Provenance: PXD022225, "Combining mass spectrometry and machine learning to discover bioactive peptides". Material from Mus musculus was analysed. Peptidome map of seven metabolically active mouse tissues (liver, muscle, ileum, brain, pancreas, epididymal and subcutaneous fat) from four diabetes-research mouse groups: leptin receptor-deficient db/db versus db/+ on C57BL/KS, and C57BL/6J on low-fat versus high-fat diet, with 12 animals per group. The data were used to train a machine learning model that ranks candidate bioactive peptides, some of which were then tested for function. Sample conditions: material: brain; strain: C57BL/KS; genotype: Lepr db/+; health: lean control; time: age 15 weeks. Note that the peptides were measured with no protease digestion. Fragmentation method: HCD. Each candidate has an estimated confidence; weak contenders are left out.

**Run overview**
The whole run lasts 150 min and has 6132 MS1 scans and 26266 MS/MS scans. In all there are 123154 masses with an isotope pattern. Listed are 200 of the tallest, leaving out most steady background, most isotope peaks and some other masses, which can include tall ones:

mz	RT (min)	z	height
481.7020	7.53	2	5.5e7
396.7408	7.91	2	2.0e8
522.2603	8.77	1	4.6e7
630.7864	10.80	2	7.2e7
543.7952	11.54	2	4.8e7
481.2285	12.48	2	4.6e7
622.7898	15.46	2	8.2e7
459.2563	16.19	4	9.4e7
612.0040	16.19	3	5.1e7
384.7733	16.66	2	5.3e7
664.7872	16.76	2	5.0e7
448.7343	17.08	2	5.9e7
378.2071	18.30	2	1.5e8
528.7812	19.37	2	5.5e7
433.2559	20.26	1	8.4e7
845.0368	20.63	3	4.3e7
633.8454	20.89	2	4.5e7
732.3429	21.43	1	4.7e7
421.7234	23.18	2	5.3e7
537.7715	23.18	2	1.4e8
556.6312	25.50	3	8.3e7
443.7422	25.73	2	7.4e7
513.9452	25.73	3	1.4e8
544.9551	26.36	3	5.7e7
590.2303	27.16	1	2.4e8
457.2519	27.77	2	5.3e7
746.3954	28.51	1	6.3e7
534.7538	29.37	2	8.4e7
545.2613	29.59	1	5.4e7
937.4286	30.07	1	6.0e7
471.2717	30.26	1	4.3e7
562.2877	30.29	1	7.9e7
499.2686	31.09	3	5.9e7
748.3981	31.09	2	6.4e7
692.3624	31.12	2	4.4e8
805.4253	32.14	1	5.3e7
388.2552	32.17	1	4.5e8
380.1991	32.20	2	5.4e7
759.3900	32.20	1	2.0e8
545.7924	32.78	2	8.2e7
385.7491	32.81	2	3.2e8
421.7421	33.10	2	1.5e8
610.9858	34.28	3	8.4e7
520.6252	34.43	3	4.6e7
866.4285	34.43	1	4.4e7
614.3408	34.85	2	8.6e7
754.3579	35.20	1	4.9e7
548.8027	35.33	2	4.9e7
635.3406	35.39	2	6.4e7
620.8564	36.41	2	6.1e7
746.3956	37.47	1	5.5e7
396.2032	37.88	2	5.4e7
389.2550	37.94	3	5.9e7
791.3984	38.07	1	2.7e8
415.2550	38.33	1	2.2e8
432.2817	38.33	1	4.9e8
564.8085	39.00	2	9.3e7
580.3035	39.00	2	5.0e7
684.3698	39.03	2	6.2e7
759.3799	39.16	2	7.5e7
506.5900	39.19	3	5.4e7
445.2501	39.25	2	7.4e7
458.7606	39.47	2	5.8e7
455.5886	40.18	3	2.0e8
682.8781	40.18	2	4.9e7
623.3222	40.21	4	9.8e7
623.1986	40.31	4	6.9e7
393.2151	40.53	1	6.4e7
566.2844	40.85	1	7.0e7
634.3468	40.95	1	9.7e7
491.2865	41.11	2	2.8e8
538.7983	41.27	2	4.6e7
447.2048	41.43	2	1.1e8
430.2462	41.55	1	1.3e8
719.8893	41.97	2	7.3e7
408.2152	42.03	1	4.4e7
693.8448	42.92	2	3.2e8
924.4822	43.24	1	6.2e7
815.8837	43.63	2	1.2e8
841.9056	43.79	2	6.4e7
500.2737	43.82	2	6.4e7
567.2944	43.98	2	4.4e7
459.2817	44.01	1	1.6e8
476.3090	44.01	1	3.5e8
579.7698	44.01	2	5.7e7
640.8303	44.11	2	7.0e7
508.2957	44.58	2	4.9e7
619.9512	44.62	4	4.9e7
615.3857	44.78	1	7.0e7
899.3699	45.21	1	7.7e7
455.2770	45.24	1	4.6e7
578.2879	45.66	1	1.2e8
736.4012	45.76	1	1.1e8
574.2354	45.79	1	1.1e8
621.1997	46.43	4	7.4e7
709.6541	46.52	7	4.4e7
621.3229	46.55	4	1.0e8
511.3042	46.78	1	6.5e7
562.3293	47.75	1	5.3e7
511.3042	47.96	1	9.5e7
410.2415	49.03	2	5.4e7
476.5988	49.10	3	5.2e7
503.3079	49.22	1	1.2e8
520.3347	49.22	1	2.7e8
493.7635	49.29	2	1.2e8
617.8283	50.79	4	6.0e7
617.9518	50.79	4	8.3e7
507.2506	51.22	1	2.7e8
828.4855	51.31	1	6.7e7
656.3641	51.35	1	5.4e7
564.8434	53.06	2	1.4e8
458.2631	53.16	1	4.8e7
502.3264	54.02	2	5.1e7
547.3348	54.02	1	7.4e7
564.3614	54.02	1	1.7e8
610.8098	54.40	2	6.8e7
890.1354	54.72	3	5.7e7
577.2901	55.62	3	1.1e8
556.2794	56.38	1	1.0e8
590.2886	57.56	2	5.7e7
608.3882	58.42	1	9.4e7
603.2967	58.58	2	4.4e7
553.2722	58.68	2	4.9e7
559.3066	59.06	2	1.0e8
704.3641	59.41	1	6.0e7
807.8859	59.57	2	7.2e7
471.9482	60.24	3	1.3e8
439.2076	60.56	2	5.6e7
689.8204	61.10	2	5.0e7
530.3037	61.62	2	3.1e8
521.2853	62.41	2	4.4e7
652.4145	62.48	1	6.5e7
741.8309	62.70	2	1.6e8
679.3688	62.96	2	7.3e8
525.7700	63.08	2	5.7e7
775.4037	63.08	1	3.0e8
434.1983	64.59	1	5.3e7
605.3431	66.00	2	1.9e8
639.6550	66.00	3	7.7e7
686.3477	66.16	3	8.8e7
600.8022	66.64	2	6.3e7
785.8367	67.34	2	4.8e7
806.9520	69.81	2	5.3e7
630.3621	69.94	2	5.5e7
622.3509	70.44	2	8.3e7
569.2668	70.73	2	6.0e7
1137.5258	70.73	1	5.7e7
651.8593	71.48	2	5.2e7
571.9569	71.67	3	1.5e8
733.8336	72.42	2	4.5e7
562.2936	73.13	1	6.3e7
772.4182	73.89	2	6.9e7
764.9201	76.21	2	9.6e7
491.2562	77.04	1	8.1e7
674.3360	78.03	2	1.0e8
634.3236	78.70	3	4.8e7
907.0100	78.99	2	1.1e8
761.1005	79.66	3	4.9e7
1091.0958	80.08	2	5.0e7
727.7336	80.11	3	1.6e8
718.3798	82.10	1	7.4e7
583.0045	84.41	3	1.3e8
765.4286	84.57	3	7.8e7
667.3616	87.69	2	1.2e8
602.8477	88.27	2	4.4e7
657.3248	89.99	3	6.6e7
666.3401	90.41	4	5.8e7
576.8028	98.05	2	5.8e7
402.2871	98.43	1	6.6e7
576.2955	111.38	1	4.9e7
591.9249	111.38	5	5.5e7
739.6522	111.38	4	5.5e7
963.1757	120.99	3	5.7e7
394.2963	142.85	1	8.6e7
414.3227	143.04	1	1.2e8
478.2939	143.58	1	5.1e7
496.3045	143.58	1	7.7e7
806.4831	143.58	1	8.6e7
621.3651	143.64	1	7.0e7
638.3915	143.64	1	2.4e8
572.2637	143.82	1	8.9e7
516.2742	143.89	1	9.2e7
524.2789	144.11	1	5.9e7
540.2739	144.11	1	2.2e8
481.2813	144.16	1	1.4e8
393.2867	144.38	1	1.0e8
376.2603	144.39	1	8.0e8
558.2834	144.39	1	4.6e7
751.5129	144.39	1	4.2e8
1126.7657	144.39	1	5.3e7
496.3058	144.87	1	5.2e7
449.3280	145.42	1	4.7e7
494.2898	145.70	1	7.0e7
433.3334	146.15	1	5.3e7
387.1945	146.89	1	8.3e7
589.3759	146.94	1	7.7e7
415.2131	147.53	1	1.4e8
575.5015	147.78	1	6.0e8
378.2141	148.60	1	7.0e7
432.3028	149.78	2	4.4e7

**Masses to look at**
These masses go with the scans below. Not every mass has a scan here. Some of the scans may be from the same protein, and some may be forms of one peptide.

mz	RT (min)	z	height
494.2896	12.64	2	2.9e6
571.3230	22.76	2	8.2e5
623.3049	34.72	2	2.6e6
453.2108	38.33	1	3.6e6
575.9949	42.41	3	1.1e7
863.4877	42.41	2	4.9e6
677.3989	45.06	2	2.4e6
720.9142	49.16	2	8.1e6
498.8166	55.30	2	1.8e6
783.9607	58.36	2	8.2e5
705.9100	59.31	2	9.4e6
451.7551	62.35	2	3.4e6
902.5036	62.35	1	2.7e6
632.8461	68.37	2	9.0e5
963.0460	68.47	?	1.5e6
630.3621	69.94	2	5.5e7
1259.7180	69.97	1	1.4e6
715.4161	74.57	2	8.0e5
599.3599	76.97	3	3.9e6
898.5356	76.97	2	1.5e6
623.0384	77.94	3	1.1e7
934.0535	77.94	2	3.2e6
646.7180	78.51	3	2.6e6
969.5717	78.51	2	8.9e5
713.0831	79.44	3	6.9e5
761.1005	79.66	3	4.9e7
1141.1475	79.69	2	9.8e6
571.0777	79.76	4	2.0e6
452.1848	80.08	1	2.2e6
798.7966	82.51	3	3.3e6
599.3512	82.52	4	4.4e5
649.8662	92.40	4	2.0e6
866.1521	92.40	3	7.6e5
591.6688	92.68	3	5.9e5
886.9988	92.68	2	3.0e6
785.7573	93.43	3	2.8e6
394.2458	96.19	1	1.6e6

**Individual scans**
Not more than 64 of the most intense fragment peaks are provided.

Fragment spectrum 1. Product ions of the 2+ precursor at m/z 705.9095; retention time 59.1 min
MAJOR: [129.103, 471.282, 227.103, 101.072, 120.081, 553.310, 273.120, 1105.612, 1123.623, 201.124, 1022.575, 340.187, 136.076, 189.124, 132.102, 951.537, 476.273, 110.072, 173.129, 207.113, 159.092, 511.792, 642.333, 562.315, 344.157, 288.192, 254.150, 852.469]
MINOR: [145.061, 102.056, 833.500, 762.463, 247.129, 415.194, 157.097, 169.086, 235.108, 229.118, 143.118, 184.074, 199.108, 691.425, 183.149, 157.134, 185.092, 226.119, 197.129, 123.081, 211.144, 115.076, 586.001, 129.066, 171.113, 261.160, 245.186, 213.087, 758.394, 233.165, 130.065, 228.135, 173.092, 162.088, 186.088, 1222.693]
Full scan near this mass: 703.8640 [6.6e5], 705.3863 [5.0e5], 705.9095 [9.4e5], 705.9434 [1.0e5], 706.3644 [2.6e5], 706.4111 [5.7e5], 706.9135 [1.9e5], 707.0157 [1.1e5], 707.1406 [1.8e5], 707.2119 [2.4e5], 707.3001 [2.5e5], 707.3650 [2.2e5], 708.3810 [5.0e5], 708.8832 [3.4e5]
Peptide: SGQAAARPLVATVGL (confidence 0.99)
Protein: Cytochrome b-c1 complex subunit Rieske, mitochondrial (Uqcrfs1, Q9CR68)
Peak assignments:
y1 132.102
y2 189.124
y3 288.192
b2 145.061
b3 273.120
b4 344.157
b5 415.194
b7 642.333
b9 852.469
b10 951.537
b10²⁺ 476.273
b11 1022.575
b11²⁺ 511.792
b12 1123.623
b12²⁺ 562.315
b13 1222.693
y2-H2O 171.113
b12-H2O 1105.612
b12-H2O²⁺ 553.310
imm(Q) 101.072

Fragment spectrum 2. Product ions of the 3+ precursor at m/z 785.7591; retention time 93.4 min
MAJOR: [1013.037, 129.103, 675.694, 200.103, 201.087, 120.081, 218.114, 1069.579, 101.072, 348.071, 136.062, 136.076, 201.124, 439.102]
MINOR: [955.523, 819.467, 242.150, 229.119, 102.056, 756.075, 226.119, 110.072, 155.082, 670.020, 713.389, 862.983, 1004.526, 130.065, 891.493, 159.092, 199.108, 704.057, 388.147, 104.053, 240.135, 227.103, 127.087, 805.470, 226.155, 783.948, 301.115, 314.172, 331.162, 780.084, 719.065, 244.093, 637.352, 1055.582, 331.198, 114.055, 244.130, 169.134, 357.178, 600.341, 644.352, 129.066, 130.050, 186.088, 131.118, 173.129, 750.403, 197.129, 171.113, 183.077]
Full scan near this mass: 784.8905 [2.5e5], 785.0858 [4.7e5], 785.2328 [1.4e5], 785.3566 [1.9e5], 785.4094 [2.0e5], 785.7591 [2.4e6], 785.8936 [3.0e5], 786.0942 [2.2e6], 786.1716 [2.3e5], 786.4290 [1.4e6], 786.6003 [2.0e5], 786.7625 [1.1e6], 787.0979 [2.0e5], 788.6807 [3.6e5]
Peptide: (+42.01)-ASATRVIQKLRNWASGQDLQA (confidence 0.90)
Protein: NADH dehydrogenase [ubiquinone] 1 alpha subcomplex subunit 7 (Ndufa7, Q9Z1P6)
Peak assignments:
y2 218.114
y3 331.198
y19³⁺ 719.065
b1 114.055
b2 201.087
b13²⁺ 783.948
b14²⁺ 819.467
b15²⁺ 862.983
b16²⁺ 891.493
b17²⁺ 955.523
b18²⁺ 1013.037
b19²⁺ 1069.579
y2-H2O 200.103
y3-NH3 314.172
b2-H2O 183.077
b18-NH3²⁺ 1004.526
a3 244.130
parent-NH3³⁺ 780.084
internal GQD 301.115
internal QDL 357.178
internal SGQD 388.147
imm(Q) 101.072
imm(W) 159.092

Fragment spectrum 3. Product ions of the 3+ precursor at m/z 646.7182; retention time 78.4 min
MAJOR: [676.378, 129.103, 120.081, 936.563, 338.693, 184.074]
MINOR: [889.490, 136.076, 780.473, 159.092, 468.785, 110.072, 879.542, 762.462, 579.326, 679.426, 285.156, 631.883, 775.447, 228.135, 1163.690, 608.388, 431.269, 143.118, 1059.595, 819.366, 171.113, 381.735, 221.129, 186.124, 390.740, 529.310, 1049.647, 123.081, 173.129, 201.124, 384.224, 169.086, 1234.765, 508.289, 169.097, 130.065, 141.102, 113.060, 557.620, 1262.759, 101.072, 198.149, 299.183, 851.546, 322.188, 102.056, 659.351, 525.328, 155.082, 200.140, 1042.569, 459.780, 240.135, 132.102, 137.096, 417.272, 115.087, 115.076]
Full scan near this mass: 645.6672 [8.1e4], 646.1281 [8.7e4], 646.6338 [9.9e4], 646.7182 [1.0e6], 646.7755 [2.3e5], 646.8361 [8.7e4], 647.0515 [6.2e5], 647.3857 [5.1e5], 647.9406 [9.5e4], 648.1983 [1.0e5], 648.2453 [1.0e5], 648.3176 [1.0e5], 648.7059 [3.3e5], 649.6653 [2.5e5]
Peptide: AARPLVATVGLNVPASVRF (confidence 0.99)
Protein: Cytochrome b-c1 complex subunit Rieske, mitochondrial (Uqcrfs1, Q9CR68)
Peak assignments:
y2 322.188
y4 508.289
y5 579.326
y6 676.378
y6²⁺ 338.693
y7 775.447
y8 889.490
y10 1059.595
b3 299.183
b6 608.388
b7 679.426
b8 780.473
b8²⁺ 390.740
b9 879.542
b10 936.563
b10²⁺ 468.785
b11 1049.647
b11²⁺ 525.328
b12 1163.690
b13 1262.759
b13²⁺ 631.883
y6-NH3 659.351
y10-NH3 1042.569
b8-H2O 762.462
b8-H2O²⁺ 381.735
b9-H2O²⁺ 431.269
b10-H2O²⁺ 459.780
a2 115.087
a9 851.546
a13 1234.765
internal PA-CO 141.102
internal VA-CO 143.118
internal PA 169.097
internal VA 171.113
internal TV-CO 173.129
internal LN-CO 200.140
internal TV 201.124
internal LN 228.135
internal GLN 285.156
internal VGLN 384.224
imm(F) 120.081

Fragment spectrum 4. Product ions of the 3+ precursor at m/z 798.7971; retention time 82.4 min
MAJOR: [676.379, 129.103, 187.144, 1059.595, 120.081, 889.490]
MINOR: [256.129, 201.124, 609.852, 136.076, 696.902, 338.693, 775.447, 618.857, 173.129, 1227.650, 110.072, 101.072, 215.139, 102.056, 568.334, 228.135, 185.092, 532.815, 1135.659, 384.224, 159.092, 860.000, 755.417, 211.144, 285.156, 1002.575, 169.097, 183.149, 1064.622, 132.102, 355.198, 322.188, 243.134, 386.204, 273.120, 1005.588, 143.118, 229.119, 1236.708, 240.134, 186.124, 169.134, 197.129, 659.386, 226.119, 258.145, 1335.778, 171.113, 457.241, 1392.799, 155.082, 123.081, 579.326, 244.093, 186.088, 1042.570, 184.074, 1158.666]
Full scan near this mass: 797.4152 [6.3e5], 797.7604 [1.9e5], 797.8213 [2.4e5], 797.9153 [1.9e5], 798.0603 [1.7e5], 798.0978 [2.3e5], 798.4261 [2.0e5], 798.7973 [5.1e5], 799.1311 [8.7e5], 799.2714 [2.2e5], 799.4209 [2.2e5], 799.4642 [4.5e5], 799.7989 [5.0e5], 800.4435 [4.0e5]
Relative to scan 3, the neutral mass is about 456.24 Da heavier. Recurring here: that scan's y2, y5, y6, y6²⁺, y7, y8 and y10. Shifted by that mass, divided by the ion's charge: that scan's b3 to 755.417 (b8 here), b6 to 1064.622 (b11 here), b7 to 1135.659 (b12 here), b8 to 1236.708 (b13 here), b8²⁺ to 618.857 (b13²⁺ here).
Peptide: LSGQAAARPLVATVGLNVPASVRF (confidence 0.99)
Protein: Cytochrome b-c1 complex subunit Rieske, mitochondrial (Uqcrfs1, Q9CR68)
Peak assignments:
y2 322.188
y5 579.326
y6 676.379
y6²⁺ 338.693
y7 775.447
y8 889.490
y9 1002.575
y10 1059.595
y11 1158.666
b2 201.124
b3 258.145
b4 386.204
b5 457.241
b8 755.417
b11 1064.622
b11²⁺ 532.815
b12 1135.659
b12²⁺ 568.334
b13 1236.708
b13²⁺ 618.857
b14 1335.778
b15 1392.799
b15²⁺ 696.902
b18²⁺ 860.000
y10-NH3 1042.570
b3-H2O 240.134
b13-H2O²⁺ 609.852
b14-H2O²⁺ 659.386
a2 173.129
internal VA-CO 143.118
internal PA 169.097
internal VP-CO 169.134
internal VA 171.113
internal PL-CO 183.149
internal GQ 186.088
internal VP 197.129
internal PL 211.144
internal LN 228.135
internal PAS 256.129
internal SGQ 273.120
internal GLN 285.156
internal VPAS 355.198
internal VGLN 384.224
imm(Q) 101.072
imm(F) 120.081

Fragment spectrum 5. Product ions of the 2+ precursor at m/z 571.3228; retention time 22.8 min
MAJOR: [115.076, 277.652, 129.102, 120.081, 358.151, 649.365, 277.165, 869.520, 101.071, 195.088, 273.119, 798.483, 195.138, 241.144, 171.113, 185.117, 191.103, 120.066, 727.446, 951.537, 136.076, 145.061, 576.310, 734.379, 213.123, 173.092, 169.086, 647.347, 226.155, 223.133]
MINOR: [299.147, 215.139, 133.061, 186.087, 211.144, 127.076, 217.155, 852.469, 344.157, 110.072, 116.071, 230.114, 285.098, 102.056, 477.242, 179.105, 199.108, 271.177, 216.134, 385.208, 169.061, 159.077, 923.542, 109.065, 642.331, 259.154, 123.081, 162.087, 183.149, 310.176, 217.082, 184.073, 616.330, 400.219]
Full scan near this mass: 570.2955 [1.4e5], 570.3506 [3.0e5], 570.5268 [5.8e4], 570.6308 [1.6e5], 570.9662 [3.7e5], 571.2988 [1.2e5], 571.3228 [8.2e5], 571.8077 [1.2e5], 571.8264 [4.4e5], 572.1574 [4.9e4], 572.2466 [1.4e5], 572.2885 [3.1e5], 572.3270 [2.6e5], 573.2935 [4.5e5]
Against scan 1, this peptide measures about 269.17 Da lighter. Shared peaks include that scan's b2, b3, b4, b7, b9 and b10.
Peptide: SGQAAARPLVAT (confidence 0.99)
Protein: Cytochrome b-c1 complex subunit Rieske, mitochondrial (Uqcrfs1, Q9CR68)
Peak assignments:
y1 120.066
y2 191.103
y7 727.446
y8 798.483
y9 869.520
b2 145.061
b3 273.119
b4 344.157
b7 642.331
b9 852.469
b10 951.537
y1-H2O 102.056
y2-H2O 173.092
a10 923.542
imm(Q) 101.071

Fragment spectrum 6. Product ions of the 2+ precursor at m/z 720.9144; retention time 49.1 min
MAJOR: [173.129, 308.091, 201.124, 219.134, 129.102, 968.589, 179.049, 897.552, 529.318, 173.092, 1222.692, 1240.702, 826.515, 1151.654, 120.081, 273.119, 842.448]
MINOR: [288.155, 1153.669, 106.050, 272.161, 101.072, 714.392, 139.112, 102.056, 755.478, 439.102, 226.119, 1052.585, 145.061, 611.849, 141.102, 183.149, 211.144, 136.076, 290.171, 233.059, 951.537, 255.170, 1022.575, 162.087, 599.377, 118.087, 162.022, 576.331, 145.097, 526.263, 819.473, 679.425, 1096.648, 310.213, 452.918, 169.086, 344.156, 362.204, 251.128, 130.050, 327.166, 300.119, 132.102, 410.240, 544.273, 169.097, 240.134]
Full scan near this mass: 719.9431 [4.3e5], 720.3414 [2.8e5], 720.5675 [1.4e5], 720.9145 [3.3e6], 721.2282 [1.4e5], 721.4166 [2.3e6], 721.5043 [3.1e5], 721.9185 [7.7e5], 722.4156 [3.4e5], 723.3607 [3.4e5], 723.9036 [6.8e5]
Peptide: SLSGQAAARPLVATV (confidence 0.99)
Protein: Cytochrome b-c1 complex subunit Rieske, mitochondrial (Uqcrfs1, Q9CR68)
Peak assignments:
y1 118.087
y2 219.134
y3 290.171
y6 599.377
y7 755.478
y8 826.515
y9 897.552
y10 968.589
y11 1096.648
y12 1153.669
y13 1240.702
b2 201.124
b3 288.155
b6 544.273
b9 842.448
b11 1052.585
b12 1151.654
b12²⁺ 576.331
b13 1222.692
b13²⁺ 611.849
y3-H2O 272.161
b4-H2O 327.166
b6-H2O 526.263
a2 173.129
internal SG 145.061
internal AT-CO 145.097
internal AT 173.092
internal PL-CO 183.149
internal PL 211.144
internal SGQ 273.119
internal PLV 310.213
internal SGQA 344.156
imm(Q) 101.072

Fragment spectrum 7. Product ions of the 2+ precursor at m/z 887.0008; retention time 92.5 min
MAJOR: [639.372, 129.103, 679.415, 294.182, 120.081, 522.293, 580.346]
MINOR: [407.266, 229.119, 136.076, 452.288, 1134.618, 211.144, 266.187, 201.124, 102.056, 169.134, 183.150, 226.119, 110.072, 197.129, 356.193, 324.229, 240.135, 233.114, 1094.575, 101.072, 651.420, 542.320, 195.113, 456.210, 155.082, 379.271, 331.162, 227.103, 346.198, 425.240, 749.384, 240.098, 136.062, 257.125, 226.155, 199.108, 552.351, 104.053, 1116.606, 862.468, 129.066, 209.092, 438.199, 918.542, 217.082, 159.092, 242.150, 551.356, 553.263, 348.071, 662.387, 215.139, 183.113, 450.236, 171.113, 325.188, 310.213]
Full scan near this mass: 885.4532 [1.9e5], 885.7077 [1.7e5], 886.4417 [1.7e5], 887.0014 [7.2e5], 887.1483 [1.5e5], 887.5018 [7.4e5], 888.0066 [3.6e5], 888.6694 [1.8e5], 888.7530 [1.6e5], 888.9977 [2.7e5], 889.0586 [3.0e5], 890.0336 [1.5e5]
Peptide: PLLQGAVPAASEPPVLDV (confidence 0.99)
Protein: Cytochrome b-c1 complex subunit Rieske, mitochondrial (Uqcrfs1, Q9CR68)
Peak assignments:
y2 233.114
y3 346.198
y5 542.320
y6 639.372
y11 1094.575
b2 211.144
b3 324.229
b4 452.288
b6 580.346
b7 679.415
b10 918.542
b12 1134.618
b7-NH3 662.387
b12-H2O 1116.606
a2 183.150
a6 552.351
a7 651.420
internal PAA 240.135
internal QGA 257.125
internal PPV 294.182
internal PVL 310.213
internal GAVP 325.188
internal QGAV 356.193
internal PPVL 407.266
internal PVLD 425.240
internal PAASE 456.210
internal PPVLD 522.293
internal PAASEP 553.263
imm(Q) 101.072
imm(E) 102.056

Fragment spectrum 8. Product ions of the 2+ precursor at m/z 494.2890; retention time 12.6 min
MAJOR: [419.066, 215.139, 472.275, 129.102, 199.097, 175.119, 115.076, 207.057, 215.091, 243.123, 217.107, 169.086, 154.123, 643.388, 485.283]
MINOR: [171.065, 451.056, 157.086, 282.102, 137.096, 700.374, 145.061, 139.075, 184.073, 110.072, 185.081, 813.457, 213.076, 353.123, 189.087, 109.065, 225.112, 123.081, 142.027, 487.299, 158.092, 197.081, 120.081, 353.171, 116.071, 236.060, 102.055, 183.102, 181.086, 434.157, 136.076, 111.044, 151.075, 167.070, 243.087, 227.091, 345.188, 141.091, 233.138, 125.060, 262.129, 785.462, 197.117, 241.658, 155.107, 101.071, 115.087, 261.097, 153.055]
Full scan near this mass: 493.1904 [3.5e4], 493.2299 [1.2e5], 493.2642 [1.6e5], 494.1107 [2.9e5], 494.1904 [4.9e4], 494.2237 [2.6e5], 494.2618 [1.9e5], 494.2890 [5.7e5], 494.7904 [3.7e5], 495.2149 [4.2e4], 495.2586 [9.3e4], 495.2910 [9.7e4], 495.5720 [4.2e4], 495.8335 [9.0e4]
Peptide: TSRGVAGALR (confidence 0.90)
Protein: Cytochrome b-c1 complex subunit Rieske, mitochondrial (Uqcrfs1, Q9CR68)
Peak assignments:
y1 175.119
y5 487.299
y7 643.388
b2 189.087
b3 345.188
b8 700.374
b9 813.457
y1-NH3 158.092
a9 785.462
parent-H2O²⁺ 485.283

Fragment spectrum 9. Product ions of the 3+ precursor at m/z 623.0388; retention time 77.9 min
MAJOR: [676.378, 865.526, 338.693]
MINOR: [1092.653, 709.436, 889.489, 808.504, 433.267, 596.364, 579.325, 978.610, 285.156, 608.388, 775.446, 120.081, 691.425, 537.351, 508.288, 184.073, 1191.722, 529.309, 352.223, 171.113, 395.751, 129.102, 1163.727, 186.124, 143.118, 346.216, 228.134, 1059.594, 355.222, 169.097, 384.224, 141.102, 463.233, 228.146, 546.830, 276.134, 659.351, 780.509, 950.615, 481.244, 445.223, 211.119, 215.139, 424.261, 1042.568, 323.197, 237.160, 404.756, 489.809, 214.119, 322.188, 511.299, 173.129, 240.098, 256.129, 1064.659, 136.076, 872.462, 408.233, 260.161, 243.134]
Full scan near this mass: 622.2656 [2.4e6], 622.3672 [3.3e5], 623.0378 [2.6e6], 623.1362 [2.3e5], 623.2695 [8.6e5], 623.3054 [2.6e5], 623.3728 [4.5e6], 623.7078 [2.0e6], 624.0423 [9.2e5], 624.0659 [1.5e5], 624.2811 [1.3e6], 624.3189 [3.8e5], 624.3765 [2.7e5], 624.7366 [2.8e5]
Compared with scan 3, this peptide measures about 71.04 Da lighter. Recurring here: that scan's y2, y4, y5, y6, y6²⁺, y7, y8 and y10. Shifted by that mass, divided by the ion's charge: that scan's b3 to 228.146 (b2 here), b6 to 537.351 (b5 here), b7 to 608.388 (b6 here), b8 to 709.436 (b7 here), b8²⁺ to 355.222 (b7²⁺ here).
Peptide: ARPLVATVGLNVPASVRF (confidence 0.99)
Protein: Cytochrome b-c1 complex subunit Rieske, mitochondrial (Uqcrfs1, Q9CR68)
Peak assignments:
y2 322.188
y4 508.288
y5 579.325
y6 676.378
y6²⁺ 338.693
y7 775.446
y8 889.489
y10 1059.594
b2 228.146
b5 537.351
b6 608.388
b7 709.436
b7²⁺ 355.222
b8 808.504
b8²⁺ 404.756
b9 865.526
b9²⁺ 433.267
b10 978.610
b10²⁺ 489.809
b11 1092.653
b11²⁺ 546.830
b12 1191.722
b12²⁺ 596.364
y6-NH3 659.351
y8-NH3 872.462
y10-NH3 1042.568
b2-NH3 211.119
b7-H2O 691.425
b7-H2O²⁺ 346.216
b8-H2O²⁺ 395.751
b9-H2O²⁺ 424.261
a8 780.509
a10 950.615
a11 1064.659
a12 1163.727
internal PA-CO 141.102
internal VA-CO 143.118
internal PA 169.097
internal VA 171.113
internal NV-CO 186.124
internal NV 214.119
internal LN 228.134
internal PAS 256.129
internal GLN 285.156
internal VGLN 384.224
internal PASVR 511.299
imm(F) 120.081

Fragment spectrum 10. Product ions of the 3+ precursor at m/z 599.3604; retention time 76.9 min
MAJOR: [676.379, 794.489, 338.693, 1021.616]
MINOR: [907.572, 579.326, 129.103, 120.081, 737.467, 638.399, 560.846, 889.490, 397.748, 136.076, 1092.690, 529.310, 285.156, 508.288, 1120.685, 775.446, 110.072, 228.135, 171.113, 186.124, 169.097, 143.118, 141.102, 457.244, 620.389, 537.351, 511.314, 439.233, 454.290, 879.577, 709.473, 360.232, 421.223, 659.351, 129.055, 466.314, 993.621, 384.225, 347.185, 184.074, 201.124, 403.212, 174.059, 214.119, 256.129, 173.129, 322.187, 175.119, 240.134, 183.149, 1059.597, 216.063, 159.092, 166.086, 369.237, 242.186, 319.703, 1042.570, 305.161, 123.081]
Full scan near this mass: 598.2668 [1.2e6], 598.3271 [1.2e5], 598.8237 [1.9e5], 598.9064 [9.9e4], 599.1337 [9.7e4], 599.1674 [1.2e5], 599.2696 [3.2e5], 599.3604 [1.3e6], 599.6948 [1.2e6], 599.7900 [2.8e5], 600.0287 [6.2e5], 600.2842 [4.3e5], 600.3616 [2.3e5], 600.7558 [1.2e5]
Against scan 9, this peptide measures about 71.04 Da lighter. Shared peaks include scan 9's y2, y4, y5, y6, y6²⁺, y7, y8 and y10. Shifted by that mass, divided by the ion's charge: scan 9's b5 to 466.314 (b4 here), b6 to 537.351 (b5 here), b7 to 638.399 (b6 here), b7²⁺ to 319.703 (b6²⁺ here), b8 to 737.467 (b7 here).
Peptide: RPLVATVGLNVPASVRF (confidence 0.99)
Protein: Cytochrome b-c1 complex subunit Rieske, mitochondrial (Uqcrfs1, Q9CR68)
Peak assignments:
y1 166.086
y2 322.187
y4 508.288
y5 579.326
y6 676.379
y6²⁺ 338.693
y7 775.446
y8 889.490
y10 1059.597
b4 466.314
b5 537.351
b6 638.399
b6²⁺ 319.703
b7 737.467
b7²⁺ 369.237
b8 794.489
b8²⁺ 397.748
b9 907.572
b9²⁺ 454.290
b10 1021.616
b10²⁺ 511.314
b11 1120.685
b11²⁺ 560.846
y2-NH3 305.161
y6-NH3 659.351
y10-NH3 1042.570
b3-H2O²⁺ 175.119
b6-H2O 620.389
b7-H2O²⁺ 360.232
a7 709.473
a9 879.577
a10 993.621
a11 1092.690
internal PA-CO 141.102
internal VA-CO 143.118
internal PA 169.097
internal VA 171.113
internal TV-CO 173.129
internal NV-CO 186.124
internal TV 201.124
internal NV 214.119
internal LN 228.135
internal PAS 256.129
internal GLN 285.156
internal VGLN 384.225
imm(F) 120.081

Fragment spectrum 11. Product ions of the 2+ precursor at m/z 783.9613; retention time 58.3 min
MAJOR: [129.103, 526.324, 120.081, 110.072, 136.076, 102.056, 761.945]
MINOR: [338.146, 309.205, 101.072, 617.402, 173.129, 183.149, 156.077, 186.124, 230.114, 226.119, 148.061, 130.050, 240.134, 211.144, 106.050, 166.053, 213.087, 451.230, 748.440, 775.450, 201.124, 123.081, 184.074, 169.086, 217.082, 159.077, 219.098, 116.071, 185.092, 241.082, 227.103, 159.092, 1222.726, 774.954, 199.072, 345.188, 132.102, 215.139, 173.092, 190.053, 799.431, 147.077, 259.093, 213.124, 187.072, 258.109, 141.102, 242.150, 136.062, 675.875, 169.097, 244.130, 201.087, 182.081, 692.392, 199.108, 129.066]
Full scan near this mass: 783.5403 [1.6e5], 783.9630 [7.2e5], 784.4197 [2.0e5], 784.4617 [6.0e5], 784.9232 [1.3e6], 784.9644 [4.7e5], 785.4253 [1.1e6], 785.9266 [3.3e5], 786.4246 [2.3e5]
Peptide: TSRGVAGALRPLLQGA (confidence 0.45); alternatively KGVRRKGGLLEEPQ (confidence 0.15)
Another sequence also explains some of the peaks.
Protein: Cytochrome b-c1 complex subunit Rieske, mitochondrial (Uqcrfs1, Q9CR68), if the peptide is right
Peak assignments, taking the likeliest candidate:
y2 147.077
y13 1222.726
b3 345.188
y2-H2O 129.066
y3-NH3 258.109
parent-H2O²⁺ 774.954
parent-NH3²⁺ 775.450
imm(Q) 101.072

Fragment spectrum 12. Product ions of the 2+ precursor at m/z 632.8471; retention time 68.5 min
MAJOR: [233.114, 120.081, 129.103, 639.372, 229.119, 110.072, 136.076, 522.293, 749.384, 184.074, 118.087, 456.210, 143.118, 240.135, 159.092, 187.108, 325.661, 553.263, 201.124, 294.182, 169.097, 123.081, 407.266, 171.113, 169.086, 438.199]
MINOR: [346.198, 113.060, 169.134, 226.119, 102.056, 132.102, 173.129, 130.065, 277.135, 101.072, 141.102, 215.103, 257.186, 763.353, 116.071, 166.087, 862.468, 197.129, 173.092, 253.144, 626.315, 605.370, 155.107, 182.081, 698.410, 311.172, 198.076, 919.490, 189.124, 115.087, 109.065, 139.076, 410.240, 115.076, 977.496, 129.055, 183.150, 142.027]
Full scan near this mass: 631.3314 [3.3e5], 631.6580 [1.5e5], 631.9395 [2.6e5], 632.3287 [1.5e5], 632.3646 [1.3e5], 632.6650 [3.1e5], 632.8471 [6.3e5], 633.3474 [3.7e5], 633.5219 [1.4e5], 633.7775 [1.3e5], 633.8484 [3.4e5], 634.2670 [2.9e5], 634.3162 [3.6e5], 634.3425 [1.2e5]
Relative to scan 7, the neutral mass is about 508.31 Da lighter. Shared peaks include that scan's y2, y3 and y6. Moved by the same mass: that scan's b7 to 171.113 (b2 here), b10 to 410.240 (b5 here), b12 to 626.315 (b7 here).
Peptide: AVPAASEPPVLDV (confidence 0.99)
Protein: Cytochrome b-c1 complex subunit Rieske, mitochondrial (Uqcrfs1, Q9CR68)
Peak assignments:
y1 118.087
y2 233.114
y3 346.198
y6 639.372
b2 171.113
b5 410.240
b7 626.315
b10 919.490
y2-H2O 215.103
a2 143.118
internal PAA 240.135
internal PPV 294.182
internal PPVL 407.266
internal PAASE 456.210
internal PPVLD 522.293
internal PAASEP 553.263
imm(E) 102.056

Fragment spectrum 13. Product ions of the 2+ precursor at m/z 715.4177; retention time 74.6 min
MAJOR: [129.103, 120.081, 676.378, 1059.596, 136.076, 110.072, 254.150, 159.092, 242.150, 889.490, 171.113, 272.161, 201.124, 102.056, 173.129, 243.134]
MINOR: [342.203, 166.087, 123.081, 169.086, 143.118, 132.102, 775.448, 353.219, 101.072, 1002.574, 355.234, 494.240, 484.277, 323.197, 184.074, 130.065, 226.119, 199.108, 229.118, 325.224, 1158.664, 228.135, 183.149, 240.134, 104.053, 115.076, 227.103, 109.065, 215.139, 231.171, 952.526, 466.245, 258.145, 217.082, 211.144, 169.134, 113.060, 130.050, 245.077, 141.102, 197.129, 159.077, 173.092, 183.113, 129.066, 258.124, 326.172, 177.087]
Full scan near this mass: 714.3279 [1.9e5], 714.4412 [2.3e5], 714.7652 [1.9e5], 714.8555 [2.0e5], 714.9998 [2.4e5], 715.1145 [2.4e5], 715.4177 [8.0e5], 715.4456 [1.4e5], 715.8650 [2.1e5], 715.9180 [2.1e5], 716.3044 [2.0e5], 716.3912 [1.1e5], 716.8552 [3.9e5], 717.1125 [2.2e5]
Relative to scan 10, this peptide measures about 366.24 Da lighter. The peaks in common include scan 10's y1, y6, y7, y8 and y10. Moved by the same mass: that scan's b5 to 171.113 (b2 here), b6 to 272.161 (b3 here).
Peptide: VATVGLNVPASVRF (confidence 0.99)
Protein: Cytochrome b-c1 complex subunit Rieske, mitochondrial (Uqcrfs1, Q9CR68)
Peak assignments:
y1 166.087
y6 676.378
y7 775.448
y8 889.490
y9 1002.574
y10 1059.596
y11 1158.664
b2 171.113
b3 272.161
b3-H2O 254.150
b4-H2O 353.219
a2 143.118
internal TVG-H2O 240.134
internal TVG 258.145
imm(F) 120.081

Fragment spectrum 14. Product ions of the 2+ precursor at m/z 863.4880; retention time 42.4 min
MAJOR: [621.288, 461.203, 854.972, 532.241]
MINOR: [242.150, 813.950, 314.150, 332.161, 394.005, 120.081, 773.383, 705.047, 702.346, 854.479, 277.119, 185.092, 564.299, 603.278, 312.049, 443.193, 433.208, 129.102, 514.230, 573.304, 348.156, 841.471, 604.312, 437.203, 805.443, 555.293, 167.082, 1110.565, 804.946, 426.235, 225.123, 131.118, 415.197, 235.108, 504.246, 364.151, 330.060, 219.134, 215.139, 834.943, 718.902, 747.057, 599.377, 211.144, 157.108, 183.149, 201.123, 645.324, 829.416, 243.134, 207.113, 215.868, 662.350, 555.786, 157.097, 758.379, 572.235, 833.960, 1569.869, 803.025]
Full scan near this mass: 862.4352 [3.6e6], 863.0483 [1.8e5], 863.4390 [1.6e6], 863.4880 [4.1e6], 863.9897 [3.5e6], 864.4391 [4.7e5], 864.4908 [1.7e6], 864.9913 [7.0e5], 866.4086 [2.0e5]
Compared with scan 6, the neutral mass is about 285.15 Da heavier. The peaks in common include scan 6's y2 and y6. Moved by the same mass, divided by the ion's charge: scan 6's b3 to 573.304 (b5 here), b6 to 829.416 (b8 here), b12²⁺ to 718.902 (b14²⁺ here).
Peptide: RESLSGQAAARPLVATV (confidence 0.99)
Protein: Cytochrome b-c1 complex subunit Rieske, mitochondrial (Uqcrfs1, Q9CR68)
Peak assignments:
y2 219.134
y6 599.377
y16 1569.869
b5 573.304
b7 758.379
b8 829.416
b11²⁺ 564.299
b14²⁺ 718.902
b16²⁺ 804.946
y2-H2O 201.123
b5-H2O 555.293
b11-NH3 1110.565
b11-NH3²⁺ 555.786
b12-NH3²⁺ 604.312
parent-H2O²⁺ 854.479
parent-NH3²⁺ 854.972
b16²⁺ 13C 805.443

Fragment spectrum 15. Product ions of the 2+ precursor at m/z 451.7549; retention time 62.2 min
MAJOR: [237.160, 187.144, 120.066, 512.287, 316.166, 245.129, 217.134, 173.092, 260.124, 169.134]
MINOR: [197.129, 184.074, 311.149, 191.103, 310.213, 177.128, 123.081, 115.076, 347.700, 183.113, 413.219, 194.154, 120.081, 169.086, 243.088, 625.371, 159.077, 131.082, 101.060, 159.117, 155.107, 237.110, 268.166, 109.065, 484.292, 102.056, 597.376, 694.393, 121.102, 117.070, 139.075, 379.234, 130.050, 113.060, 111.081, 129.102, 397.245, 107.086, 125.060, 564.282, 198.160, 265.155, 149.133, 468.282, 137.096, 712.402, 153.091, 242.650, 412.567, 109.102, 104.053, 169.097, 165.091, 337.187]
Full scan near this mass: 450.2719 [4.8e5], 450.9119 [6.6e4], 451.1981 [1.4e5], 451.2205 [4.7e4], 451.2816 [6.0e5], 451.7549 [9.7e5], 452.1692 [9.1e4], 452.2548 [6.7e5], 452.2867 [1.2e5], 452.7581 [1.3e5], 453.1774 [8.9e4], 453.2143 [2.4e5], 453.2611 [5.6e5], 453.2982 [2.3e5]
Peptide: PFAPVLSAT (confidence 0.99)
Protein: Cytochrome b-c1 complex subunit Rieske, mitochondrial (Uqcrfs1, Q9CR68)
Peak assignments:
y1 120.066
y2 191.103
b2 245.129
b3 316.166
b4 413.219
b5 512.287
b6 625.371
b7 712.402
y1-H2O 102.056
y2-H2O 173.092
y3-H2O 260.124
b7-H2O 694.393
a2 217.134
a5 484.292
a6 597.376
internal APV 268.166
internal PVL 310.213
internal PVLS 397.245
internal PVLSA 468.282
imm(F) 120.081

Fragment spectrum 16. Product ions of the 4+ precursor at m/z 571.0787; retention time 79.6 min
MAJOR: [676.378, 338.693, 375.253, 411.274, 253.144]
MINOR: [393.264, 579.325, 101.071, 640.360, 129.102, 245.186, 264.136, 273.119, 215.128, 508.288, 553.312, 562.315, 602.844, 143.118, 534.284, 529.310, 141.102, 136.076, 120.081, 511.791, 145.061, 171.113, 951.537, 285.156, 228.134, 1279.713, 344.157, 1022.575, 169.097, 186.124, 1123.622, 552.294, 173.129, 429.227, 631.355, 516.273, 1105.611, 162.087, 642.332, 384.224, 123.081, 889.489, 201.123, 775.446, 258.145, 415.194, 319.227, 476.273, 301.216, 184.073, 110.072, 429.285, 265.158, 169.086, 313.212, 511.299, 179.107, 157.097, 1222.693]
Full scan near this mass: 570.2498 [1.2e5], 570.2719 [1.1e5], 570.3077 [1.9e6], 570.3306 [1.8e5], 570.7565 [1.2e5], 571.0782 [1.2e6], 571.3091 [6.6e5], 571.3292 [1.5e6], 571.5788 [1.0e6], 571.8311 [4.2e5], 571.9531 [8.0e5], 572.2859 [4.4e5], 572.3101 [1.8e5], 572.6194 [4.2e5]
Against scan 4, this peptide measures about 113.08 Da lighter. Shared peaks include scan 4's y5, y6, y6²⁺, y7 and y8. Shifted by that mass: that scan's b3 to 145.061 (b2 here), b4 to 273.119 (b3 here), b5 to 344.157 (b4 here), b8 to 642.332 (b7 here), b11 to 951.537 (b10 here).
Peptide: SGQAAARPLVATVGLNVPASVRF (confidence 0.99)
Protein: Cytochrome b-c1 complex subunit Rieske, mitochondrial (Uqcrfs1, Q9CR68)
Peak assignments:
y4 508.288
y5 579.325
y6 676.378
y6²⁺ 338.693
y7 775.446
y8 889.489
b2 145.061
b3 273.119
b4 344.157
b5 415.194
b7 642.332
b10 951.537
b10²⁺ 476.273
b11 1022.575
b11²⁺ 511.791
b12 1123.622
b12²⁺ 562.315
b13 1222.693
b14 1279.713
b14²⁺ 640.360
b12-H2O 1105.611
b12-H2O²⁺ 553.312
b13-H2O²⁺ 602.844
b14-H2O²⁺ 631.355
internal VG-CO 129.102
internal PA-CO 141.102
internal VA-CO 143.118
internal VG 157.097
internal PA 169.097
internal VA 171.113
internal TV-CO 173.129
internal TV 201.123
internal LN 228.134
internal TVG 258.145
internal GLN 285.156
internal VGLN 384.224
internal PASVR 511.299
imm(Q) 101.071
imm(F) 120.081

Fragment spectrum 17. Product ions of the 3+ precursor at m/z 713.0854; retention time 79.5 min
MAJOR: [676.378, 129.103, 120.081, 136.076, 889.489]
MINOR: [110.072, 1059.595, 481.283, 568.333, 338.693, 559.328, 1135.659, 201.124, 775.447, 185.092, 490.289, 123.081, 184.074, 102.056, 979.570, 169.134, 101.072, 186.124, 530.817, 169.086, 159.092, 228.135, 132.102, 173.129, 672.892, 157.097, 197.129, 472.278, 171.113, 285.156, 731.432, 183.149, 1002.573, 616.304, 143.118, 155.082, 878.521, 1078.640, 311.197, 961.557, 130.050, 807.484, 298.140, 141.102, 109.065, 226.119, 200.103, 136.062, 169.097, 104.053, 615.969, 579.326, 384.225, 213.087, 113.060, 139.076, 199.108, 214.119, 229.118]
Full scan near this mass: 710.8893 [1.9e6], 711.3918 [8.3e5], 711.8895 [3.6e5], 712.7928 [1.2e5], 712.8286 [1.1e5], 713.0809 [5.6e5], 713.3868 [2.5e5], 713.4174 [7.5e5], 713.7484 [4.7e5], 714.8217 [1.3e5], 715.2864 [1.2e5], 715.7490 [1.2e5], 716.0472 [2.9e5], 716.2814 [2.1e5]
Against scan 16, this peptide measures about 144.05 Da lighter. Shared peaks include that scan's y5, y6, y6²⁺, y7 and y8. Shifted by that mass, divided by the ion's charge: scan 16's b4 to 200.103 (b2 here), b10 to 807.484 (b8 here), b11 to 878.521 (b9 here), b12 to 979.570 (b10 here), b12²⁺ to 490.289 (b10²⁺ here).
Peptide: QAAARPLVATVGLNVPASVRF (confidence 0.99)
Protein: Cytochrome b-c1 complex subunit Rieske, mitochondrial (Uqcrfs1, Q9CR68)
Peak assignments:
y5 579.326
y6 676.378
y6²⁺ 338.693
y7 775.447
y8 889.489
y9 1002.573
y10 1059.595
b2 200.103
b8 807.484
b9 878.521
b10 979.570
b10²⁺ 490.289
b11 1078.640
b12 1135.659
b12²⁺ 568.333
b15²⁺ 731.432
b10-H2O 961.557
b10-H2O²⁺ 481.283
b11-H2O²⁺ 530.817
b12-H2O²⁺ 559.328
b14-H2O²⁺ 672.892
a1 101.072
internal VG-CO 129.103
internal PA-CO 141.102
internal VA-CO 143.118
internal VG 157.097
internal PA 169.097
internal VP-CO 169.134
internal VA 171.113
internal TV-CO 173.129
internal NV-CO 186.124
internal VP 197.129
internal TV 201.124
internal NV 214.119
internal LN 228.135
internal GLN 285.156
internal VGLN 384.225
imm(F) 120.081

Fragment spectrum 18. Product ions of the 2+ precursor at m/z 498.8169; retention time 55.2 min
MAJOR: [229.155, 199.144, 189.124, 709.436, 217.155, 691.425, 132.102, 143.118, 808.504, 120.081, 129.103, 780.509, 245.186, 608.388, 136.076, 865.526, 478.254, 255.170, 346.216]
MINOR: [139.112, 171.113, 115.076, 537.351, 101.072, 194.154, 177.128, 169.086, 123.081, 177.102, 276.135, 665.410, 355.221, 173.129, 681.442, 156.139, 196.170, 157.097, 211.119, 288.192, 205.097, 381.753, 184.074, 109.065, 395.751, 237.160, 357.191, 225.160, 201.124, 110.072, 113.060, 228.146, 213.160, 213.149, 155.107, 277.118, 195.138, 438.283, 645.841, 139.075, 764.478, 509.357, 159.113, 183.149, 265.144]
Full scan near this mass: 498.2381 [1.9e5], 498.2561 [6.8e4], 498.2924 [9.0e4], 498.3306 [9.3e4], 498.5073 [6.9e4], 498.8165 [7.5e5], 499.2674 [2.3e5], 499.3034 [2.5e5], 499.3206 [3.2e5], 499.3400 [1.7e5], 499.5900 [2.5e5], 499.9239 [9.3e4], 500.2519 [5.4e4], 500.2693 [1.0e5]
Compared with scan 1, the neutral mass is about 414.19 Da lighter. Recurring here: that scan's y1, y2 and y3. Shifted by that mass: scan 1's b7 to 228.146 (b2 here), b9 to 438.283 (b4 here), b10 to 537.351 (b5 here), b11 to 608.388 (b6 here), b12 to 709.436 (b7 here).
Peptide: ARPLVATVGL (confidence 0.99)
Protein: Cytochrome b-c1 complex subunit Rieske, mitochondrial (Uqcrfs1, Q9CR68)
Peak assignments:
y1 132.102
y2 189.124
y3 288.192
b2 228.146
b4 438.283
b5 537.351
b6 608.388
b7 709.436
b7²⁺ 355.221
b8 808.504
b9 865.526
y2-H2O 171.113
b2-NH3 211.119
b7-H2O 691.425
b7-H2O²⁺ 346.216
b8-H2O²⁺ 395.751
a5 509.357
a7 681.442
a8 780.509

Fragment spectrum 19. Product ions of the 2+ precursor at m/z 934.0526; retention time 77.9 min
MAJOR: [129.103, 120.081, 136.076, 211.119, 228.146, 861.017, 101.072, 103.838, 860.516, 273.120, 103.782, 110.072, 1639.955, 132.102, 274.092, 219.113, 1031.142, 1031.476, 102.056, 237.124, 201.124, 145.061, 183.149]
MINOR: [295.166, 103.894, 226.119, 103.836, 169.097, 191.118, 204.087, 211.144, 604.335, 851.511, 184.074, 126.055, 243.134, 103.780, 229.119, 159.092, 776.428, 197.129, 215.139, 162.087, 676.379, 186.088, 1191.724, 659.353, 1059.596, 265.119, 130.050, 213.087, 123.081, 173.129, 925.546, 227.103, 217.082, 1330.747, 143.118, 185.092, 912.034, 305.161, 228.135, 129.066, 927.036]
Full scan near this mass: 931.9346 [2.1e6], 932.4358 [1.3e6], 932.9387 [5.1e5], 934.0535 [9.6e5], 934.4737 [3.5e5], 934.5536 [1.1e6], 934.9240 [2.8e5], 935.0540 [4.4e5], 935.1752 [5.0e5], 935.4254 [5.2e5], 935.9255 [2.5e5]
Same neutral mass as scan 9, in a different charge state and at about the same time. Recurring here: that scan's b2, b12, y6 and y10.
Peptide: ARPLVATVGLNVPASVRF (confidence 0.90)
Protein: Cytochrome b-c1 complex subunit Rieske, mitochondrial (Uqcrfs1, Q9CR68)
Peak assignments:
y6 676.379
y10 1059.596
y13 1330.747
y16 1639.955
b2 228.146
b12 1191.724
b17²⁺ 851.511
y2-NH3 305.161
y6-NH3 659.353
b2-NH3 211.119
parent-NH3²⁺ 925.546
imm(F) 120.081

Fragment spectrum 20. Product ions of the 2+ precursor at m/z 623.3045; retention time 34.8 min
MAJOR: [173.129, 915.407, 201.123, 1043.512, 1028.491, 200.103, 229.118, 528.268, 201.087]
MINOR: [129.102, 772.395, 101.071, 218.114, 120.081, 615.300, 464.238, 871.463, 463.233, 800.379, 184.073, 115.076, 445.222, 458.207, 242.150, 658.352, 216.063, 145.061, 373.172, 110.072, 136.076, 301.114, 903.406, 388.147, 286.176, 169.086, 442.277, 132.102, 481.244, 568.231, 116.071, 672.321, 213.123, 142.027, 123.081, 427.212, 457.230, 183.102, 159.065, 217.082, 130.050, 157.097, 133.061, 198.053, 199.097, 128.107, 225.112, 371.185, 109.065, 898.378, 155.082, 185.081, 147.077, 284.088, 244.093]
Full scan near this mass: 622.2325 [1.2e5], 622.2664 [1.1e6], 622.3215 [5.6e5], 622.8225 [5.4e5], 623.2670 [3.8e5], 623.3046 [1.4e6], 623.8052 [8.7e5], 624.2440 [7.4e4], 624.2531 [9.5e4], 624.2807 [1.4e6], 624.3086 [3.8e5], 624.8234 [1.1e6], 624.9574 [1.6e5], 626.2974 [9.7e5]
Peptide: RNWASGQDLQA (confidence 0.99)
Protein: NADH dehydrogenase [ubiquinone] 1 alpha subcomplex subunit 7 (Ndufa7, Q9Z1P6)
Peak assignments:
y2 218.114
b3 457.230
b4 528.268
b5 615.300
b6 672.321
b7 800.379
b8 915.407
b8²⁺ 458.207
b9 1028.491
y2-H2O 200.103
y2-NH3 201.087
b8-NH3 898.378
internal GQD 301.114
internal SGQD 388.147
imm(Q) 101.071
Likely also present: TVGDVNTDRPGL [z=2] - y1 132.102, b2 201.123, y3 286.176, b4 373.172, y4 442.277, y6 658.352, y7 772.395, y8 871.463, y10 1043.512

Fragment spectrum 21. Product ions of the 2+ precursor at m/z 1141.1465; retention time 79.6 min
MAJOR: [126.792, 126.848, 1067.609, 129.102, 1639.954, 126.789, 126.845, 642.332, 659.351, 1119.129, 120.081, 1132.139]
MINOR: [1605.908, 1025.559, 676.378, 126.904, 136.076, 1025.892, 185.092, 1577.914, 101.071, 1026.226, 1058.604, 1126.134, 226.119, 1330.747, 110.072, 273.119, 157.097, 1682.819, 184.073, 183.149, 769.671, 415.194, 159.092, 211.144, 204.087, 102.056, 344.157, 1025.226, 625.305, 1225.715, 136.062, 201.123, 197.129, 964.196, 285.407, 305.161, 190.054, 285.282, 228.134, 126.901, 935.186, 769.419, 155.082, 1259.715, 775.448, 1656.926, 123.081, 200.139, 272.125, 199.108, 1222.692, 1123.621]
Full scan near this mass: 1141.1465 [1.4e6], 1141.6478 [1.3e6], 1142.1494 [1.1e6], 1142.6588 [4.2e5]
Same neutral mass as scan 16, in a different charge state and at about the same time. Recurring here: that scan's b3, b4, b5, b7, b12, b13, y6 and y7.
Peptide: SGQAAARPLVATVGLNVPASVRF (confidence 0.99)
Protein: Cytochrome b-c1 complex subunit Rieske, mitochondrial (Uqcrfs1, Q9CR68)
Peak assignments:
y6 676.378
y7 775.448
y12 1259.715
y13 1330.747
y16 1639.954
b3 273.119
b4 344.157
b5 415.194
b7 642.332
b12 1123.621
b13 1222.692
b17 1605.908
b22²⁺ 1058.604
y2-NH3 305.161
y6-NH3 659.351
b7-NH3 625.305
a17 1577.914
parent-H2O²⁺ 1132.139
imm(Q) 101.071
imm(F) 120.081

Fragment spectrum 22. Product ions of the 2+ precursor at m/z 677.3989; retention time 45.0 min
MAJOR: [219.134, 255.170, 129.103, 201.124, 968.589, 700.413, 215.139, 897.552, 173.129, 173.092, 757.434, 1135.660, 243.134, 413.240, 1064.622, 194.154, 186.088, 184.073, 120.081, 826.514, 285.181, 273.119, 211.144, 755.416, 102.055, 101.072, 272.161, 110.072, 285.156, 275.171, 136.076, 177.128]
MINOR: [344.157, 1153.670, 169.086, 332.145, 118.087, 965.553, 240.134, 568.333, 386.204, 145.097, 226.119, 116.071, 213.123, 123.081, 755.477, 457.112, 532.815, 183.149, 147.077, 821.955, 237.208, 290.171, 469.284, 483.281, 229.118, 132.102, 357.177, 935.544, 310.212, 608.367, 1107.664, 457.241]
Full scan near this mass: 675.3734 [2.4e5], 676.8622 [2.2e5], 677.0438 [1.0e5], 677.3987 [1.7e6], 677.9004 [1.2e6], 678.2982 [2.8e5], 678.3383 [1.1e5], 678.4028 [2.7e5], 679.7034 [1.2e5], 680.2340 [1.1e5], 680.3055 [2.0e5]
Relative to scan 6, the neutral mass is about 87.03 Da lighter. Recurring here: scan 6's y1, y2, y3, y7, y8, y9, y10 and y12. Moved by the same mass: scan 6's b3 to 201.124 (b2 here), b6 to 457.241 (b5 here), b9 to 755.416 (b8 here), b11 to 965.553 (b10 here), b12 to 1064.622 (b11 here).
Peptide: LSGQAAARPLVATV (confidence 0.99)
Protein: Cytochrome b-c1 complex subunit Rieske, mitochondrial (Uqcrfs1, Q9CR68)
Peak assignments:
y1 118.087
y2 219.134
y3 290.171
y7 755.477
y8 826.514
y9 897.552
y10 968.589
y12 1153.670
b2 201.124
b4 386.204
b5 457.241
b8 755.416
b10 965.553
b10²⁺ 483.281
b11 1064.622
b11²⁺ 532.815
b12 1135.660
b12²⁺ 568.333
y3-H2O 272.161
b3-H2O 240.134
a2 173.129
a12 1107.664
internal SGQ 273.119
internal PLV 310.212
internal SGQA 344.157
imm(Q) 101.072

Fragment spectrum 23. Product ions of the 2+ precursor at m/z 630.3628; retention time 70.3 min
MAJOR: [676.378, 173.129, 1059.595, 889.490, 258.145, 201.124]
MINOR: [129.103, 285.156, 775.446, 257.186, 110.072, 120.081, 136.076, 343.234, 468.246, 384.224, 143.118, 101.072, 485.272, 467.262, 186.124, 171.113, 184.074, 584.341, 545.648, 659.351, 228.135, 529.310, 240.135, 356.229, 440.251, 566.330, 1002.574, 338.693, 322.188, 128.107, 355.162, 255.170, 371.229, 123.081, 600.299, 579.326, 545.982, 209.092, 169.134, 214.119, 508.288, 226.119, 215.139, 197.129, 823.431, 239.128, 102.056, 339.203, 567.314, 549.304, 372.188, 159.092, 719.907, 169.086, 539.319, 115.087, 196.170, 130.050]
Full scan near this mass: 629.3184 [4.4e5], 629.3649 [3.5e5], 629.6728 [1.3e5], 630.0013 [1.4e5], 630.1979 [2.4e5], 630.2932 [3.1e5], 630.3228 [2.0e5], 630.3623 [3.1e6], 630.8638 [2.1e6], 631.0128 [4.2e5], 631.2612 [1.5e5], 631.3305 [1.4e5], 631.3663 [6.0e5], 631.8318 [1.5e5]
Relative to scan 13, this peptide measures about 170.11 Da lighter. Shared peaks include that scan's y6, y7, y8, y9 and y10.
Peptide: TVGLNVPASVRF (confidence 0.99)
Protein: Cytochrome b-c1 complex subunit Rieske, mitochondrial (Uqcrfs1, Q9CR68)
Peak assignments:
y2 322.188
y4 508.288
y5 579.326
y6 676.378
y6²⁺ 338.693
y7 775.446
y8 889.490
y9 1002.574
y10 1059.595
b2 201.124
b3 258.145
b4 371.229
b5 485.272
b6 584.341
y6-NH3 659.351
b3-H2O 240.135
b5-H2O 467.262
b5-NH3 468.246
b6-H2O 566.330
b6-NH3 567.314
a2 173.129
a4 343.234
internal GL-CO 143.118
internal VP-CO 169.134
internal GL 171.113
internal NV-CO 186.124
internal VP 197.129
internal NV 214.119
internal LN 228.135
internal GLN 285.156
internal VGLN 384.224
imm(F) 120.081

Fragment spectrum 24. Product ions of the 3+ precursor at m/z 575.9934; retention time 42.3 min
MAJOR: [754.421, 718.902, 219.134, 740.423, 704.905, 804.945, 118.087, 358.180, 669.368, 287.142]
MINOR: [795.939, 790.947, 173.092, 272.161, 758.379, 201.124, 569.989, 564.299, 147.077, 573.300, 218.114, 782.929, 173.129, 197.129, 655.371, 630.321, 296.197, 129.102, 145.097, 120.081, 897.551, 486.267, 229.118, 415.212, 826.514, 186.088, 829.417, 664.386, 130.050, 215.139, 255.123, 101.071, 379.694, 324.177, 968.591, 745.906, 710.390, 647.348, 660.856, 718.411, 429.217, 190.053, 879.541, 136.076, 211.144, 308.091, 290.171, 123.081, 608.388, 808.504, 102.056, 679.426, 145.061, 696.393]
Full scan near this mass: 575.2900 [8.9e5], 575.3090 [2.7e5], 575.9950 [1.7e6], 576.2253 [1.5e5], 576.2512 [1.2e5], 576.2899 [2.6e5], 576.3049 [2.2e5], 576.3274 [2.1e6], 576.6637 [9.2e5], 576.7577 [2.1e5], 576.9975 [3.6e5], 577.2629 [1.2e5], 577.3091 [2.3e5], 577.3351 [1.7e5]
The same neutral mass as scan 14, in a different charge state and at about the same time. The peaks in common include scan 14's b5, b7, b8, b11²⁺, b14²⁺, b16²⁺ and y2.
Peptide: RESLSGQAAARPLVATV (confidence 0.99)
Protein: Cytochrome b-c1 complex subunit Rieske, mitochondrial (Uqcrfs1, Q9CR68)
Peak assignments:
y1 118.087
y2 219.134
y3 290.171
y8 826.514
y9 897.551
y10 968.591
b4 486.267
b5 573.300
b6 630.321
b7 758.379
b7²⁺ 379.694
b8 829.417
b8²⁺ 415.212
b11²⁺ 564.299
b13²⁺ 669.368
b14²⁺ 718.902
b15²⁺ 754.421
b16²⁺ 804.945
y2-H2O 201.124
y3-H2O 272.161
y8-H2O 808.504
y9-H2O 879.541
b13-NH3²⁺ 660.856
b14-NH3²⁺ 710.390
b15-NH3²⁺ 745.906
b16-H2O²⁺ 795.939
parent-H2O³⁺ 569.989
internal SG 145.061
internal AT-CO 145.097
internal AT 173.092
internal GQ 186.088
internal PL 211.144
imm(Q) 101.071
imm(E) 102.056

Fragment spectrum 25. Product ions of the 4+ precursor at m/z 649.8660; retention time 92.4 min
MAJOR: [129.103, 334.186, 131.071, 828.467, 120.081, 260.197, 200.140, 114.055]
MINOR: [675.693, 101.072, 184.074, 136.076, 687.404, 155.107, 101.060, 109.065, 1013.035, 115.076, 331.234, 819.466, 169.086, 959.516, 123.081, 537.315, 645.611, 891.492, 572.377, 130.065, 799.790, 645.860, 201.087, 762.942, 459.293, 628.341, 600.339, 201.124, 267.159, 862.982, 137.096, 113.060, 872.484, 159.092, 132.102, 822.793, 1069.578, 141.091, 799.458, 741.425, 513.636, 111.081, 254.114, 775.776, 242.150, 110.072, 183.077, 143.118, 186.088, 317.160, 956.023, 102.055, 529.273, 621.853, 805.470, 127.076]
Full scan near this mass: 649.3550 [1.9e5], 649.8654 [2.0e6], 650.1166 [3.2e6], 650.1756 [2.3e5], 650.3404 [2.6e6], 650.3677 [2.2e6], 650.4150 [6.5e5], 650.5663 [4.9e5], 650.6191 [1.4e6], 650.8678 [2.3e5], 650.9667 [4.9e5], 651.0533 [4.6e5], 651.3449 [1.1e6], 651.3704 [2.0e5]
Against scan 2, the neutral mass is about 241.18 Da heavier. Shared peaks include scan 2's b1, b2, b14²⁺, b15²⁺, b16²⁺, b18²⁺ and b19²⁺. Shifted by that mass, divided by the ion's charge: scan 2's y2 to 459.293 (y4 here), y3 to 572.377 (y5 here), y19³⁺ to 799.458 (y21³⁺ here).
Peptide: (+42.01)-ASATRVIQKLRNWASGQDLQAKL (confidence 0.99)
Protein: NADH dehydrogenase [ubiquinone] 1 alpha subcomplex subunit 7 (Ndufa7, Q9Z1P6)
Peak assignments:
y1 132.102
y2 260.197
y3 331.234
y4 459.293
y5 572.377
y6 687.404
y8 872.484
y9 959.516
y20³⁺ 775.776
y21³⁺ 799.458
y22³⁺ 828.467
b1 114.055
b2 201.087
b5 529.273
b6 628.341
b7 741.425
b14²⁺ 819.466
b15²⁺ 862.982
b16²⁺ 891.492
b18²⁺ 1013.035
b18³⁺ 675.693
b19²⁺ 1069.578
b2-H2O 183.077
b3-H2O 254.114
parent-NH3⁴⁺ 645.611
imm(Q) 101.072
imm(W) 159.092
parent-NH3⁴⁺ 13C 645.860
y21³⁺ 13C 799.790

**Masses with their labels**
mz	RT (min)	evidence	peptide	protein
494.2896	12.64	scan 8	TSRGVAGALR	Uqcrfs1
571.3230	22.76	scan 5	SGQAAARPLVAT	Uqcrfs1
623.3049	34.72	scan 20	RNWASGQDLQA	Ndufa7
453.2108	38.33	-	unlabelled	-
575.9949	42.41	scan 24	RESLSGQAAARPLVATV	Uqcrfs1
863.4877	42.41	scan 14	RESLSGQAAARPLVATV	Uqcrfs1
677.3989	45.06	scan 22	LSGQAAARPLVATV	Uqcrfs1
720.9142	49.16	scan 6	SLSGQAAARPLVATV	Uqcrfs1
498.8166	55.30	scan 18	ARPLVATVGL	Uqcrfs1
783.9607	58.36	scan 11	TSRGVAGALRPLLQGA (only a guess)	Uqcrfs1, if the peptide is right
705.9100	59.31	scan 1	SGQAAARPLVATVGL	Uqcrfs1
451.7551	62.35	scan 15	PFAPVLSAT	Uqcrfs1
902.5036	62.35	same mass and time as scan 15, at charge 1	PFAPVLSAT	Uqcrfs1
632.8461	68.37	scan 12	AVPAASEPPVLDV	Uqcrfs1
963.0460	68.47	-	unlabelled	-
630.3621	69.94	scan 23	TVGLNVPASVRF	Uqcrfs1
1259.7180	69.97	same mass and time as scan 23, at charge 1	TVGLNVPASVRF	Uqcrfs1
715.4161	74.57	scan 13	VATVGLNVPASVRF	Uqcrfs1
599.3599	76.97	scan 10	RPLVATVGLNVPASVRF	Uqcrfs1
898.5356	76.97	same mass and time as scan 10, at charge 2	RPLVATVGLNVPASVRF	Uqcrfs1
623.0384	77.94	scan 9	ARPLVATVGLNVPASVRF	Uqcrfs1
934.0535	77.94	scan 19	ARPLVATVGLNVPASVRF	Uqcrfs1
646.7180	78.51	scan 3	AARPLVATVGLNVPASVRF	Uqcrfs1
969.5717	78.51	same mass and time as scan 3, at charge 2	AARPLVATVGLNVPASVRF	Uqcrfs1
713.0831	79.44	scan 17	QAAARPLVATVGLNVPASVRF	Uqcrfs1
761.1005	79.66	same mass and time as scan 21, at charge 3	SGQAAARPLVATVGLNVPASVRF	Uqcrfs1
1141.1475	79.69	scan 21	SGQAAARPLVATVGLNVPASVRF	Uqcrfs1
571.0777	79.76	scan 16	SGQAAARPLVATVGLNVPASVRF	Uqcrfs1
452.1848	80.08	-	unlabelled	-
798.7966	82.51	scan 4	LSGQAAARPLVATVGLNVPASVRF	Uqcrfs1
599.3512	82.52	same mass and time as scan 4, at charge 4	LSGQAAARPLVATVGLNVPASVRF	Uqcrfs1
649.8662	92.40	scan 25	(+42.01)-ASATRVIQKLRNWASGQDLQAKL	Ndufa7
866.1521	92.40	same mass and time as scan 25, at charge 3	(+42.01)-ASATRVIQKLRNWASGQDLQAKL	Ndufa7
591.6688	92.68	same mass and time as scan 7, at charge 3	PLLQGAVPAASEPPVLDV	Uqcrfs1
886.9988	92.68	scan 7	PLLQGAVPAASEPPVLDV	Uqcrfs1
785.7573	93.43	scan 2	(+42.01)-ASATRVIQKLRNWASGQDLQA	Ndufa7
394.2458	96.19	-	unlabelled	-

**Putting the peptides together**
- Scans 1, 3, 4, 5, 6, 7, 8, 9, 10, 12, 13, 14, 15, 16, 17, 18, 19, 21, 22, 23 and 24: 18 peptides of Cytochrome b-c1 complex subunit Rieske, mitochondrial (Uqcrfs1, Q9CR68). These scans cover residues 10-45 and 52-78 of its 274 residues. Scan 11 may belong here too.
- Scans 2, 20 and 25: 3 peptides of NADH dehydrogenase [ubiquinone] 1 alpha subcomplex subunit 7 (Ndufa7, Q9Z1P6). These scans cover residues 2-24 of its 113 residues.